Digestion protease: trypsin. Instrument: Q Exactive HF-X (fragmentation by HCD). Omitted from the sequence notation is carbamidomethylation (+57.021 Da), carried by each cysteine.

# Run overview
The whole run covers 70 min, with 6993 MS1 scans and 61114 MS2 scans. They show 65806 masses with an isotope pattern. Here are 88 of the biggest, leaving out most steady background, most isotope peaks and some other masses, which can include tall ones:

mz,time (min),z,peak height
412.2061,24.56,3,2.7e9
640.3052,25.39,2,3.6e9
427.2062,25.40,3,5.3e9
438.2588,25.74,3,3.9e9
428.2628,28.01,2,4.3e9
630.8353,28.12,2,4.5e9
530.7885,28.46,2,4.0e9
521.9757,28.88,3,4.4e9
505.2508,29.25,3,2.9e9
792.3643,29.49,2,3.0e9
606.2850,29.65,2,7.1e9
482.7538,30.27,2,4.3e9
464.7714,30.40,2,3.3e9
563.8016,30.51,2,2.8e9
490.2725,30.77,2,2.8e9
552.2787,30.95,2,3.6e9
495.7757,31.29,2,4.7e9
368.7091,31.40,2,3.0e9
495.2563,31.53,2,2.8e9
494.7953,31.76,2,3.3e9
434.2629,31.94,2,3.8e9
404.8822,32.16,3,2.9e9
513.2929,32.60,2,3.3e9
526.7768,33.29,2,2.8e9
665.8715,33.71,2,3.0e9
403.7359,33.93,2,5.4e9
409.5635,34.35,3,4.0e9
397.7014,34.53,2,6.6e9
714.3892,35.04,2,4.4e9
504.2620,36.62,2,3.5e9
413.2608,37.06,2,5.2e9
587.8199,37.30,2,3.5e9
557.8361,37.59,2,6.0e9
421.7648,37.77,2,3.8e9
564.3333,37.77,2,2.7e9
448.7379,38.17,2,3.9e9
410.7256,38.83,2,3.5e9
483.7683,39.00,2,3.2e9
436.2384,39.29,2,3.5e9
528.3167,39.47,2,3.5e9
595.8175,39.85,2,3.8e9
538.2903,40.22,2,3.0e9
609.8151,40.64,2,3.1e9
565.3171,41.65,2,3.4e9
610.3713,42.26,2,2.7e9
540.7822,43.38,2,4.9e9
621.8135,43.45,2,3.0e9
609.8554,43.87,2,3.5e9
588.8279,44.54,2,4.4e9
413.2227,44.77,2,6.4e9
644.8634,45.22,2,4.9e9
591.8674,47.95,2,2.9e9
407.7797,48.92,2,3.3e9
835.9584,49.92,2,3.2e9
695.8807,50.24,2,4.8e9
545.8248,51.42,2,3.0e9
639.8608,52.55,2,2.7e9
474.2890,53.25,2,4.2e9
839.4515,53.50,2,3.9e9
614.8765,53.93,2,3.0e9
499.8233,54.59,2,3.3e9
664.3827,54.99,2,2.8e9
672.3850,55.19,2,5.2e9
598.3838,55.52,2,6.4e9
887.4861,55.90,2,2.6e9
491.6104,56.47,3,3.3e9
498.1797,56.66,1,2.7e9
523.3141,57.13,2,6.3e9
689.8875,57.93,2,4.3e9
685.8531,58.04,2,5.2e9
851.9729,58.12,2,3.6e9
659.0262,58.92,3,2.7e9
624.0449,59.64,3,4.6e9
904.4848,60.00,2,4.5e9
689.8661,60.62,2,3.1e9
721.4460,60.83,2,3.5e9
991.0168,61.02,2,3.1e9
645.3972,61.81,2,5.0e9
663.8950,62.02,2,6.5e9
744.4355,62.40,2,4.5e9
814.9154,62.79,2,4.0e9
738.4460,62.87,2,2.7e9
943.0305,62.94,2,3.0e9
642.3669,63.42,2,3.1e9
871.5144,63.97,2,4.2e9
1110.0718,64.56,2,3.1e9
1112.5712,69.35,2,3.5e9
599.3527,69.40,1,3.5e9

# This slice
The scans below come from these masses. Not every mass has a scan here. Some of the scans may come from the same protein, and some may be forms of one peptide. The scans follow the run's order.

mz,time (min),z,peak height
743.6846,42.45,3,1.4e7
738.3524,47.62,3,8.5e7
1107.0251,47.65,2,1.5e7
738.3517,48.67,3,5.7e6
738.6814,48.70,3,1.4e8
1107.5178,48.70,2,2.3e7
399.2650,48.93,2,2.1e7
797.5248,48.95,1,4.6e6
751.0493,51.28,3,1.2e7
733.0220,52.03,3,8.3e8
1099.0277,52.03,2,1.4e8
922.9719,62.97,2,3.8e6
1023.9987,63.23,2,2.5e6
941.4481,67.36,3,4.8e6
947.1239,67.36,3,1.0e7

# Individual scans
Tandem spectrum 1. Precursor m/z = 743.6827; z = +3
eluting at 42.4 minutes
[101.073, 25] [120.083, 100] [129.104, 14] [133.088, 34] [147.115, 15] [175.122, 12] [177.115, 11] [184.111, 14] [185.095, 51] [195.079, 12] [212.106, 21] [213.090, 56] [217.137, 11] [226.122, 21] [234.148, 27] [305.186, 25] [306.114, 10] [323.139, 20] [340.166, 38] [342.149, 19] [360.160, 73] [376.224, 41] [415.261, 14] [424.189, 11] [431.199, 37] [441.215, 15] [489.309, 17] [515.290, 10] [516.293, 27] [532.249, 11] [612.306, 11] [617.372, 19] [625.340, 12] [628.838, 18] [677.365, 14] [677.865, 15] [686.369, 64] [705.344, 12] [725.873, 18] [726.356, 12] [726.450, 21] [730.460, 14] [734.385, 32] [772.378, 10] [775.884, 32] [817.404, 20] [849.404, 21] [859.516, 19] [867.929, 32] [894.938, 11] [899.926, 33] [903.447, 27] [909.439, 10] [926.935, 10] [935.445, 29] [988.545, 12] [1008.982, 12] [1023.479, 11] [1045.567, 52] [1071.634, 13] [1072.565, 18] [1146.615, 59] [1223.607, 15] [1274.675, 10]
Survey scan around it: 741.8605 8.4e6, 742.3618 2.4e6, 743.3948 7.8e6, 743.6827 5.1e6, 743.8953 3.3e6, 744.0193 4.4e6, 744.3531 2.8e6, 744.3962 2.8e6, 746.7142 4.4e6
Likeliest peptide: DPFATM[Oxidation]GNGVSLNHM[Oxidation]YSVTR
Chance of being right: 99%
Protein: Arginine deiminase (arcA, A0AAW8RAT9)
Interpreted peaks:
120.083	Imm-F
360.160	b3
213.090	b2
185.095	a2
431.199	b4
899.926	y16(2+)
867.929	y16-CH4SO(2+)
775.884	y14(2+)
935.445	y17(2+)
903.447	y17-CH4SO(2+)
849.404	y15(2+)
817.404	y15-CH4SO(2+)
342.149	b3-H2O
1072.565	y9-CH4SO
1223.607	y10
625.340	y5
1008.982	y18(2+)
195.079	b2-H2O
705.344	y19(3+)
175.122	y1
532.249	b5
612.306	y10(2+)
1023.479	y8
909.439	y7
926.935	y17-NH3(2+)
772.378	y6
306.114	internal TM[Oxidation]G

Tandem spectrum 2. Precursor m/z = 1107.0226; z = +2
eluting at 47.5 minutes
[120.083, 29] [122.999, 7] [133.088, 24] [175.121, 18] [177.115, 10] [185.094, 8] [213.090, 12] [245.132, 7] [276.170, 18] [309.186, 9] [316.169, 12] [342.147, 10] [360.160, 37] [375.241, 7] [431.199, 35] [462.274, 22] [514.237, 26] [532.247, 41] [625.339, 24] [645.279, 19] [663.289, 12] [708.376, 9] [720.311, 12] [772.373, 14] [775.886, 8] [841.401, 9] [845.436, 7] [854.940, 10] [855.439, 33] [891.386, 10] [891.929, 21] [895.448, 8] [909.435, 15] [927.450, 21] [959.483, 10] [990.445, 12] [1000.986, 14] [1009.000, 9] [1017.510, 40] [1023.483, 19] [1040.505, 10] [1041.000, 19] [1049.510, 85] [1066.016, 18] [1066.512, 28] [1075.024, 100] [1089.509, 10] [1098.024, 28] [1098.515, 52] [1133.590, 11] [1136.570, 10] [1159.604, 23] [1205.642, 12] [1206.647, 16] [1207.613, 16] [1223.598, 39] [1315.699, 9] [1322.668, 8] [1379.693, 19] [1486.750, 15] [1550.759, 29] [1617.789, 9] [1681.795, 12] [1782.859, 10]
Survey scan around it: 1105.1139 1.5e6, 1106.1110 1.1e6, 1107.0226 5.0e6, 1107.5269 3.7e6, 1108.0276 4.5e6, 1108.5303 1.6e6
Compared with scan 1, this peptide measures about 16.00 Da lighter. The peaks in common include that scan's b5, y1, y5, y6, y7, y8, y10 and y14(2+). Moved by the same mass, divided by the ion's charge: scan 1's y15(2+) to 841.401, y16(2+) to 891.929, y17(2+) to 927.450, y18(2+) to 1000.986.
Likeliest peptide: DPFATMGNGVSLNHM[Oxidation]YSVTR
Chance of being right: 99%
Protein: Arginine deiminase (arcA, A0AAW8RAT9)
Interpreted peaks:
1075.024	parent-CH4SO(2+)
1049.510	y19(2+)
1098.515	parent-NH3(2+)
532.247	b5
1017.510	y19-CH4SO(2+)
1223.598	y10
360.160	b3
431.199	b4
120.083	Imm-F
1550.759	y14
1098.024	parent-H2O(2+)
514.237	b5-H2O
625.339	y5
1159.604	y10-CH4SO
462.274	y4
891.929	y16(2+)
927.450	y17(2+)
1379.693	y12
1023.483	y8
1041.000	y19-NH3(2+)
645.279	b6-H2O
276.170	y2
175.121	y1
909.435	y7
1486.750	y14-CH4SO
772.373	y6
1000.986	y18(2+)
720.311	b7
316.169	internal PFA
990.445	b10
663.289	b6
1681.795	y15
213.090	b2
891.386	b9
959.483	y8-CH4SO
1136.570	y9
1040.505	y19-H2O(2+)
1782.859	y16
342.147	b3-H2O
1315.699	y12-CH4SO
841.401	y15(2+)
708.376	y6-CH4SO
895.448	y17-CH4SO(2+)
775.886	y14(2+)
1322.668	y11
185.094	a2
845.436	y7-CH4SO
245.132	internal PF
375.241	y3

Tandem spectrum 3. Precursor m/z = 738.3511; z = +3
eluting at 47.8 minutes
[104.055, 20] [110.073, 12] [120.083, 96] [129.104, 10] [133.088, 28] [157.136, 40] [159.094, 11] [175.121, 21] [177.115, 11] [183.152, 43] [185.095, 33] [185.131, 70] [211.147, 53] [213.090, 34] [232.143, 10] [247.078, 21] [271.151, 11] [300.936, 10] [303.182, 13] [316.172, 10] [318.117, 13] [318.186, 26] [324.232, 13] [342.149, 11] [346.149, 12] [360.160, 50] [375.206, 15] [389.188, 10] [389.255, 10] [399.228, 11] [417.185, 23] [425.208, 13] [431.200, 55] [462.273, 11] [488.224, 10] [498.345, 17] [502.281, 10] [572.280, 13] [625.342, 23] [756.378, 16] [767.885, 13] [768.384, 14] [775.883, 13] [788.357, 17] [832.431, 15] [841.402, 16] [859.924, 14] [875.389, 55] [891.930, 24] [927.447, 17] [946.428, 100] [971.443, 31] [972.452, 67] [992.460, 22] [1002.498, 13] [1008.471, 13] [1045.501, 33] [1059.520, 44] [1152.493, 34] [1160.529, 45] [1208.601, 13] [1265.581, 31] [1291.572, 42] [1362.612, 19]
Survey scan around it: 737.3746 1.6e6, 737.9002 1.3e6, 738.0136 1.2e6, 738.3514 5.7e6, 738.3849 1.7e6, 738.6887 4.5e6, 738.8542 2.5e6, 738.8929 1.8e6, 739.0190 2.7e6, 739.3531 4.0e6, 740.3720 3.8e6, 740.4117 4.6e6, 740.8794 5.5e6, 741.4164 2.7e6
The same neutral mass as scan 2, in a different charge state and at about the same time. A modification may sit on another residue here, which would move the fragments between the two sites. Shared peaks include that scan's b3, b4, y1, y4, y5, y15(2+), y16(2+) and y17(2+).
Likeliest peptide: DPFATM[Oxidation]GNGVSLNHMYSVTR
Chance of being right: 80%
Other candidates: DPFATMGNGVSLNHM[Oxidation]YSVTR, 10%
Protein: Arginine deiminase (arcA, A0AAW8RAT9)
Interpreted peaks, assuming the first:
120.083	Imm-F
431.200	b4
360.160	b3
213.090	b2
185.095	a2
891.930	y16(2+)
625.342	y5
175.121	y1
104.055	Imm-M
927.447	y17(2+)
841.402	y15(2+)
756.378	y6
768.384	y14(2+) M+1
859.924	y16-CH4SO(2+)
767.885	y14(2+)
110.073	Imm-H
342.149	b3-H2O
462.273	y4
Probable co-eluting peptide: IAMDVASSEFYDK, charge 2, m/z 738.35; its peaks: b2 185.131, b3 316.172, y3 425.208, y4 572.280, y6 788.357, y7 875.389, y8 946.428, y9 1045.501, y10 1160.529, y11 1291.572, y12 1362.612

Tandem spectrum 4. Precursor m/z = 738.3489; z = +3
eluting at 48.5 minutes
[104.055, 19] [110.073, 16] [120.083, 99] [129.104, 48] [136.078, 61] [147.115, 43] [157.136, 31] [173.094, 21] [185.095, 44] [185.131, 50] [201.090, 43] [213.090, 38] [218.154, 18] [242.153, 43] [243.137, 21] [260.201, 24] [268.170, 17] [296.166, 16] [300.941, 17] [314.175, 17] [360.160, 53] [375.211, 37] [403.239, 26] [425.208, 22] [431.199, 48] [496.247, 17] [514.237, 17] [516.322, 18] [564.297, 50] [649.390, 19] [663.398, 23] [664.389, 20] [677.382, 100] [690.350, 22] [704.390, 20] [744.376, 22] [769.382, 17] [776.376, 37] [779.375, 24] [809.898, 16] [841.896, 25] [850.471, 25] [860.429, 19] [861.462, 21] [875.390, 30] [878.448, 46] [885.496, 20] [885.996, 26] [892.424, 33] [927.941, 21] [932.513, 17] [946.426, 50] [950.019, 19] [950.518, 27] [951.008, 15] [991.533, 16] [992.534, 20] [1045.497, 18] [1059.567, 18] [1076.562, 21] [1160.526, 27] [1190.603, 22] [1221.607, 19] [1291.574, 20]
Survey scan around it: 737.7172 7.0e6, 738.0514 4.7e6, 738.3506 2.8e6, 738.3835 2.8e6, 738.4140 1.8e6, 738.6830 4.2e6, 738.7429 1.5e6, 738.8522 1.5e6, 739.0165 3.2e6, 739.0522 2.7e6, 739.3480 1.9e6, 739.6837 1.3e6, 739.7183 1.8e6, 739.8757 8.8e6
The same neutral mass as scan 2, at another charge. Recurring here: scan 2's b2, b3 and b4.
Likeliest peptide: DPFATMGNGVSLNHM[Oxidation]YSVTR
Chance of being right: 55%
Protein: Arginine deiminase (arcA, A0AAW8RAT9), if the peptide is right
Interpreted peaks:
120.083	Imm-F
136.078	Imm-Y
360.160	b3
431.199	b4
185.095	a2
213.090	b2
690.350	y12(2+)
104.055	Imm-M
514.237	b5-H2O
110.073	Imm-H

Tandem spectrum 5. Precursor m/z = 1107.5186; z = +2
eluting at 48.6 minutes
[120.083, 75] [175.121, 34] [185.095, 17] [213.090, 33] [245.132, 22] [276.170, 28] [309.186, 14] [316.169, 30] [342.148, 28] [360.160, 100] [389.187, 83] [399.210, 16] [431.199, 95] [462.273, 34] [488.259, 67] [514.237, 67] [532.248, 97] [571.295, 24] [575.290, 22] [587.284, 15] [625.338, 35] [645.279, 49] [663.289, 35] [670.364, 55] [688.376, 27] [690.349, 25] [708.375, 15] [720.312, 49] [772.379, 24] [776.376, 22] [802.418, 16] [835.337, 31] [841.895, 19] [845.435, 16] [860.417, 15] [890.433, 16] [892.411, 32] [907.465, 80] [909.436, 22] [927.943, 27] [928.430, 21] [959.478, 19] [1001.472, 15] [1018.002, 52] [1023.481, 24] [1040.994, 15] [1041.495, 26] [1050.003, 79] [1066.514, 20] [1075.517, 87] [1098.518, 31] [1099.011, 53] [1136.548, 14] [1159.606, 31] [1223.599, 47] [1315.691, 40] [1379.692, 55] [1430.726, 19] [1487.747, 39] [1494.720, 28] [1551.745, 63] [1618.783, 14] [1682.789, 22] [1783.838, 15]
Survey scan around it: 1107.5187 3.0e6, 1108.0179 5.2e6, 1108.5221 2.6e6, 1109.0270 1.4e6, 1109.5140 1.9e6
Compared with scan 2, this peptide measures about 0.99 Da heavier. The peaks in common include that scan's y2, y4, y5, y6, y7, y8, y10 and y12. Moved by the same mass, divided by the ion's charge: scan 2's y14 to 1551.745, y14(2+) to 776.376, y15 to 1682.789, y15(2+) to 841.895, y16 to 1783.838.
Likeliest peptide: DPFATMGN[Deamidated]GVSLNHM[Oxidation]YSVTR
Chance of being right: 99%
Protein: Arginine deiminase (arcA, A0AAW8RAT9)
Interpreted peaks:
360.160	b3
532.248	b5
431.199	b4
1075.517	parent-CH4SO(2+)
1050.003	y19(2+)
120.083	Imm-F
514.237	b5-H2O
1551.745	y14
1379.692	y12
1099.011	parent-NH3(2+)
1018.002	y19-CH4SO(2+)
720.312	b7
645.279	b6-H2O
1223.599	y10
1315.691	y12-CH4SO
1487.747	y14-CH4SO
625.338	y5
663.289	b6
175.121	y1
462.273	y4
213.090	b2
835.337	b8
1098.518	parent-H2O(2+)
1159.606	y10-CH4SO
316.169	internal PFA
1494.720	y13
342.148	b3-H2O
276.170	y2
927.943	y17(2+)
1041.495	y19-NH3(2+)
690.349	y12(2+)
1023.481	y8
772.379	y6
245.132	internal PF
776.376	y14(2+)
1682.789	y15
909.436	y7
841.895	y15(2+)
1430.726	y13-CH4SO
959.478	y8-CH4SO
185.095	a2
845.435	y7-CH4SO
1001.472	y18(2+)
1040.994	y19-H2O(2+)
708.375	y6-CH4SO
1783.838	y16
1618.783	y15-CH4SO

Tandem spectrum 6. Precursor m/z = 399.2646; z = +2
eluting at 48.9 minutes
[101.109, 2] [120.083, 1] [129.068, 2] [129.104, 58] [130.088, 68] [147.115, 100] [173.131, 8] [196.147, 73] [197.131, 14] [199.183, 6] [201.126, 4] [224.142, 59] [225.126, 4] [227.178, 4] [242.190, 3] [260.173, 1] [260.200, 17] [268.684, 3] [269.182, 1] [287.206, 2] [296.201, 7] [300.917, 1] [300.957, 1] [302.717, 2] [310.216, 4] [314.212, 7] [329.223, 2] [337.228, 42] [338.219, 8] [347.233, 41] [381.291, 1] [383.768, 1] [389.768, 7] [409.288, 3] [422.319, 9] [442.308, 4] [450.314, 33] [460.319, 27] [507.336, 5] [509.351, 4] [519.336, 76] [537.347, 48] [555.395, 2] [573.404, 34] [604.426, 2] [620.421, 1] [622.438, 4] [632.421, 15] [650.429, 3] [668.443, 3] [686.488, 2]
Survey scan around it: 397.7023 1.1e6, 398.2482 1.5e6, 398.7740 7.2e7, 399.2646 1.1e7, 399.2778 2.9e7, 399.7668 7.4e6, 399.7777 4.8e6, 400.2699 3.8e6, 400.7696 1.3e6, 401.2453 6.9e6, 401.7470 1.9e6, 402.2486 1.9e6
Likeliest peptide: [Gln->pyro-Glu]-QLLLSIK
Chance of being right: 99%
Protein: Arginine deiminase (arcA, A0AAW8RAT9)
Interpreted peaks:
147.115	y1
130.088	y1-NH3
129.104	y1-H2O
347.233	y3
573.404	y5
460.319	y4
260.200	y2
197.131	a2
296.201	internal LLS-H2O
314.212	internal LLS
225.126	b2
442.308	y4-H2O
310.216	a3
242.190	y2-H2O
555.395	y5-H2O
686.488	y6
329.223	y3-H2O
101.109	Imm-K
287.206	y5(2+)

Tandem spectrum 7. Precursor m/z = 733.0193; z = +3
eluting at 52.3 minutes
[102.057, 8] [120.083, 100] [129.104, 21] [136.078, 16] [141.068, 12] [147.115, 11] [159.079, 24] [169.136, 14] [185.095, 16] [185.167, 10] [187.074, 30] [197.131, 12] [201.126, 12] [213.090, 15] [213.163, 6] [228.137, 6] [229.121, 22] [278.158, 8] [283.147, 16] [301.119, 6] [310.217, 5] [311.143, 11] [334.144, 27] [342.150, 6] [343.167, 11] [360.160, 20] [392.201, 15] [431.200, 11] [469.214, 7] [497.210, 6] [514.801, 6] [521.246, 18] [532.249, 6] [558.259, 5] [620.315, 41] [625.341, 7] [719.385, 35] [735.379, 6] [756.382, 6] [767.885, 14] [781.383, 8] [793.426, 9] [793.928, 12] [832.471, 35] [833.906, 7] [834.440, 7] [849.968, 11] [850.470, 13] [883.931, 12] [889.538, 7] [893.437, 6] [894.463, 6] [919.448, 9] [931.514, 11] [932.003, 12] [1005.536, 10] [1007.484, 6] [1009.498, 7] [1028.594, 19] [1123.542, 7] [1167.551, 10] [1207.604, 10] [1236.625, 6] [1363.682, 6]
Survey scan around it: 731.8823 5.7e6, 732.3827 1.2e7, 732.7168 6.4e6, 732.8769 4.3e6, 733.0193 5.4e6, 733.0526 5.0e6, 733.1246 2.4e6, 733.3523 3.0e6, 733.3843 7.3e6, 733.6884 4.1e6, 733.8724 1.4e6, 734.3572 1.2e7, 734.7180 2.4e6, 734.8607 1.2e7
Relative to scan 2, this peptide measures about 15.99 Da lighter. Recurring here: scan 2's b2, b3, b4, b5 and y5. Shifted by that mass, divided by the ion's charge: scan 2's y6 to 756.382, y7 to 893.437, y8 to 1007.484, y10 to 1207.604, y14(2+) to 767.885.
Likeliest peptide: DPFATMGNGVSLNHMYSVTR
Chance of being right: 99%
Protein: Arginine deiminase (arcA, A0AAW8RAT9)
Interpreted peaks:
120.083	Imm-F
360.160	b3
136.078	Imm-Y
185.095	a2
213.090	b2
767.885	y14(2+)
883.931	y16(2+)
431.200	b4
1207.604	y10
919.448	y17(2+)
625.341	y5
1007.484	y8
756.382	y6
893.437	y7
342.150	b3-H2O
532.249	b5
Probable co-eluting peptide: VELNDLDASDFVK, charge 2, m/z 732.88; its peaks: y1 147.115, b2 229.121, y7 781.383, y8 894.463, y9 1009.498, y10 1123.542, y11 1236.625

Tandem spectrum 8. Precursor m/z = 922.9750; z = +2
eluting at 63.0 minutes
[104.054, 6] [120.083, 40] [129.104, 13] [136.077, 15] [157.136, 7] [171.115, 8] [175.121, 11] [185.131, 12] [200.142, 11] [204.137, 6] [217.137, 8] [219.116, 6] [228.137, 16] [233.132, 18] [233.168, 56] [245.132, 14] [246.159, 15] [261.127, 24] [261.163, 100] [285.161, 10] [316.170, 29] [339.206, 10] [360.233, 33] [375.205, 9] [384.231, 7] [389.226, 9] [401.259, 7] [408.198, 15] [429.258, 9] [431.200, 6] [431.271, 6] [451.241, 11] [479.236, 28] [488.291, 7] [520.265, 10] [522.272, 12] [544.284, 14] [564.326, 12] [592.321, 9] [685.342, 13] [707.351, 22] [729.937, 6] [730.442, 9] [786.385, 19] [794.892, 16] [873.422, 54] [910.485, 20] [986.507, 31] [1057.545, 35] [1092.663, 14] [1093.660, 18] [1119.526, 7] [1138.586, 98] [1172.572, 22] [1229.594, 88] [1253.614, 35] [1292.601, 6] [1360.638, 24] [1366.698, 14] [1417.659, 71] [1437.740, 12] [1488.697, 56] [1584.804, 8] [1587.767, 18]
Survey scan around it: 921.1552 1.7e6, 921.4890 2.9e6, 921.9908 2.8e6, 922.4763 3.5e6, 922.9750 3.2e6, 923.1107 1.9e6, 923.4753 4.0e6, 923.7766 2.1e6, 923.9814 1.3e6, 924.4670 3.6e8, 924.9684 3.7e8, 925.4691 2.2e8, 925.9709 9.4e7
Likeliest peptide: YPFAIDPMPNLYFTR
Chance of being right: 99%
Protein: Arginine deiminase (arcA, A0AAW8RAT9)
Interpreted peaks:
1138.586	y9
120.083	Imm-F
1253.614	y10
316.170	internal PFA
479.236	b4
261.127	b2
707.351	b6
910.485	y7
786.385	b7-H2O
233.132	a2
136.077	Imm-Y
408.198	b3
544.284	internal PFAID
1366.698	y11
1437.740	y12
564.326	a5
175.121	y1
451.241	a4
429.258	internal PFAI
592.321	b5
1584.804	y13
104.054	Imm-M

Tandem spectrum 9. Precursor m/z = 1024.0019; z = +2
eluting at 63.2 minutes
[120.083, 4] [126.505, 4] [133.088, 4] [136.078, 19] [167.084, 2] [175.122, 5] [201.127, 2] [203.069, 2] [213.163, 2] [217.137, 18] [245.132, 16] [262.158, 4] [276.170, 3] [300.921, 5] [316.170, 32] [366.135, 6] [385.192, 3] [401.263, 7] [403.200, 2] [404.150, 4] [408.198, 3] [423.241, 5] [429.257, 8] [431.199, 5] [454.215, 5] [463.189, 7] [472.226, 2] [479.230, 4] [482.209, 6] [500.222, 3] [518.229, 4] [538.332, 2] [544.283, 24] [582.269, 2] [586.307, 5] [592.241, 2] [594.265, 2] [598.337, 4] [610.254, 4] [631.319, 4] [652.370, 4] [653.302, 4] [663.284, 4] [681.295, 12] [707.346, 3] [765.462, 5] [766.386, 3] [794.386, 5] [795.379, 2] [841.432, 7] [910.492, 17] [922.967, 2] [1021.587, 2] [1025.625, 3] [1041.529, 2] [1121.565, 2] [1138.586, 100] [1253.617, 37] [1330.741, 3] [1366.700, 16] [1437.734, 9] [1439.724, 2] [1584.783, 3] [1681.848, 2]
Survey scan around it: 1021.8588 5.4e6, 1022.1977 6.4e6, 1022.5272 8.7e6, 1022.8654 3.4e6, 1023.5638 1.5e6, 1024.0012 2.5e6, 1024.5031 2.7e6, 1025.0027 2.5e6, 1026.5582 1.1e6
Relative to scan 8, this peptide measures about 202.05 Da heavier. Recurring here: scan 8's y1, y7, y9, y10, y11 and y12. Shifted by that mass: scan 8's b2 to 463.189 (b4 here), b3 to 610.254 (b5 here), b4 to 681.295 (b6 here), b5 to 794.386 (b7 here).
Likeliest peptide: SDYPFAIDPMPNLYFTR
Chance of being right: 99%
Protein: Arginine deiminase (arcA, A0AAW8RAT9)
Interpreted peaks:
1138.586	y9
1253.617	y10
316.170	internal PFA
544.283	internal PFAID
136.078	Imm-Y
217.137	internal PF-CO
910.492	y7
245.132	internal PF
1366.700	y11
681.295	b6
1437.734	y12
429.257	internal PFAI
841.432	y14(2+)
463.189	b4
366.135	b3
586.307	y4
175.122	y1
794.386	b7
423.241	y3
120.083	Imm-F
663.284	b6-H2O
610.254	b5
653.302	a6
408.198	internal YPF
766.386	a7
276.170	y2
1041.529	y8
1121.565	y9-NH3
203.069	b2
1681.848	y14
922.967	y15(2+)
592.241	b5-H2O

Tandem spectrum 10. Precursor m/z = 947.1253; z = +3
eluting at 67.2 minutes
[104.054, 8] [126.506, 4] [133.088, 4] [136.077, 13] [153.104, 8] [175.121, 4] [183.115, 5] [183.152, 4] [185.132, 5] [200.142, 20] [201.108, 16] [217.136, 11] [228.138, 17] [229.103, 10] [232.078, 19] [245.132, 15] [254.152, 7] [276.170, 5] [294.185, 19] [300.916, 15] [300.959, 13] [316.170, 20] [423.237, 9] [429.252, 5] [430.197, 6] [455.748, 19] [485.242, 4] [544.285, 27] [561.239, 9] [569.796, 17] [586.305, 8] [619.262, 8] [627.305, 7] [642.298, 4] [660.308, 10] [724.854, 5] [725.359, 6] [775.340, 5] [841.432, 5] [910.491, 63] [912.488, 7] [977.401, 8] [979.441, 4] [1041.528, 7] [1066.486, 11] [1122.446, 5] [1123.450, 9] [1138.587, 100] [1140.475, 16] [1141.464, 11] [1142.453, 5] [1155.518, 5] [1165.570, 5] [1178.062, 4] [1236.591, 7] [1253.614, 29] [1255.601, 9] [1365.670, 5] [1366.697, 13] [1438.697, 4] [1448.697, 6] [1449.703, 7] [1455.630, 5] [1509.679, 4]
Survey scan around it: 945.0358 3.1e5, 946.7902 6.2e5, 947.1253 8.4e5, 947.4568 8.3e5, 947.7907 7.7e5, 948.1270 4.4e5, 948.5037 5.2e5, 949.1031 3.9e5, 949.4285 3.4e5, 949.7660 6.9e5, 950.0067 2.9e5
Likeliest peptide: NLSDMVDSDYP[Oxidation]FAIDPMPNLYFTR isolated at M+2
Chance of being right: 90%
Protein: Arginine deiminase (arcA, A0AAW8RAT9)
Interpreted peaks:
1138.587	y9
910.491	y7
1253.614	y10
200.142	a2
455.748	y7(2+)
569.796	y9(2+)
228.138	b2
201.108	internal PM-CO
1140.475	b10
1366.697	y11
136.077	Imm-Y
660.308	b6
229.103	internal PM
1123.450	b10-NH3
423.237	y3
561.239	b5
104.054	Imm-M
586.305	y4
977.401	b9
627.305	y10(2+)
1236.591	y10-NH3
1041.528	y8
430.197	b4
276.170	y2
1122.446	b10-H2O
775.340	b7
185.132	internal AI
175.121	y1
642.298	b6-H2O

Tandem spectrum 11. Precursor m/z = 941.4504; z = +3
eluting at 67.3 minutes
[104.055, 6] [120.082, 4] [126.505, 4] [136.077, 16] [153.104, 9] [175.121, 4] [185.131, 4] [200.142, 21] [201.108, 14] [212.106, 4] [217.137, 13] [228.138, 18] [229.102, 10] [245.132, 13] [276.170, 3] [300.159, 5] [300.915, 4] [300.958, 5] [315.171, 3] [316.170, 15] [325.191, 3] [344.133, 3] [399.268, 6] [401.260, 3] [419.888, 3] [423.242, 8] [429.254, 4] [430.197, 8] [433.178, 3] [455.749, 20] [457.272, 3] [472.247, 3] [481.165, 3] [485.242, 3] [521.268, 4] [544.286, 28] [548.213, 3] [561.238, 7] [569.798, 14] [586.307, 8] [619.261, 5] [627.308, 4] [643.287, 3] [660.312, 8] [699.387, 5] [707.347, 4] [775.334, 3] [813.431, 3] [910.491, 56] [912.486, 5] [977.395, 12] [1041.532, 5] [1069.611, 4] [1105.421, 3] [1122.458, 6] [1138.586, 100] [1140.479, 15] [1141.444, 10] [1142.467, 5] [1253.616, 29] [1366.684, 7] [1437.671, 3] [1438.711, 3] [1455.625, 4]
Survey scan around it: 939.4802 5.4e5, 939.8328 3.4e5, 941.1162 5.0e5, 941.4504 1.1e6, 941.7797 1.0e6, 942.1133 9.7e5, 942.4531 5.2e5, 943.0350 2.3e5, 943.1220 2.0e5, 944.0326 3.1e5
Likeliest peptide: NLSDMVDSDYPFAIDPMPNLYFTR isolated at M+1
Chance of being right: 99%
Protein: Arginine deiminase (arcA, A0AAW8RAT9)
Interpreted peaks:
1138.586	y9
910.491	y7
1253.616	y10
544.286	internal PFAID
200.142	a2
455.749	y7(2+)
228.138	b2
136.077	Imm-Y
316.170	internal PFA
1140.479	b10
569.798	y9(2+)
201.108	internal PM-CO
217.137	internal PF-CO
245.132	internal PF
977.395	b9
229.102	internal PM
423.242	y3
430.197	b4
660.312	b6
586.307	y4
561.238	b5
1366.684	y11
104.055	Imm-M
1122.458	b10-H2O
1041.532	y8
699.387	y5
300.159	internal AID
212.106	internal PN
521.268	y8(2+)
627.308	y10(2+)
429.254	internal PFAI
185.131	internal AI
175.121	y1
120.082	Imm-F
1455.625	b13
813.431	y6
433.178	internal SDMV
775.334	b7
325.191	internal PNL
315.171	b3
344.133	internal DPM
276.170	y2
643.287	b6-NH3
481.165	internal DSDY

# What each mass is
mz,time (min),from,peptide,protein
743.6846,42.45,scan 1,DPFATM[Oxidation]GNGVSLNHM[Oxidation]YSVTR,arcA
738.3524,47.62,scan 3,DPFATM[Oxidation]GNGVSLNHMYSVTR (site uncertain),arcA
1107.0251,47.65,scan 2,DPFATMGNGVSLNHM[Oxidation]YSVTR,arcA
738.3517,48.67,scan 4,DPFATMGNGVSLNHM[Oxidation]YSVTR (uncertain),"arcA, if the peptide is right"
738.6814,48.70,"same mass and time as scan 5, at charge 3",DPFATMGN[Deamidated]GVSLNHM[Oxidation]YSVTR,arcA
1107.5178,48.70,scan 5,DPFATMGN[Deamidated]GVSLNHM[Oxidation]YSVTR,arcA
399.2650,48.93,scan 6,[Gln->pyro-Glu]-QLLLSIK,arcA
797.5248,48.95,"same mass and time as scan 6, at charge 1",[Gln->pyro-Glu]-QLLLSIK,arcA
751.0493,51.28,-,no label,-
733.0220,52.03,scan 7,DPFATMGNGVSLNHMYSVTR,arcA
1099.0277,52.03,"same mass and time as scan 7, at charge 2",DPFATMGNGVSLNHMYSVTR,arcA
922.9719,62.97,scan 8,YPFAIDPMPNLYFTR,arcA
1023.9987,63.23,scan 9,SDYPFAIDPMPNLYFTR,arcA
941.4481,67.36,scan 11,NLSDMVDSDYPFAIDPMPNLYFTR isolated at M+1,arcA
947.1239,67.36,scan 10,NLSDMVDSDYP[Oxidation]FAIDPMPNLYFTR isolated at M+2,arcA

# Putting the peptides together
- Scans 1, 2, 3, 5, 6, 7, 8, 9, 10 and 11: 5 peptides of Arginine deiminase (arcA, A0AAW8RAT9). These scans cover residues 109-115 and 140-183 of its 412 residues. Scan 4 may belong here too.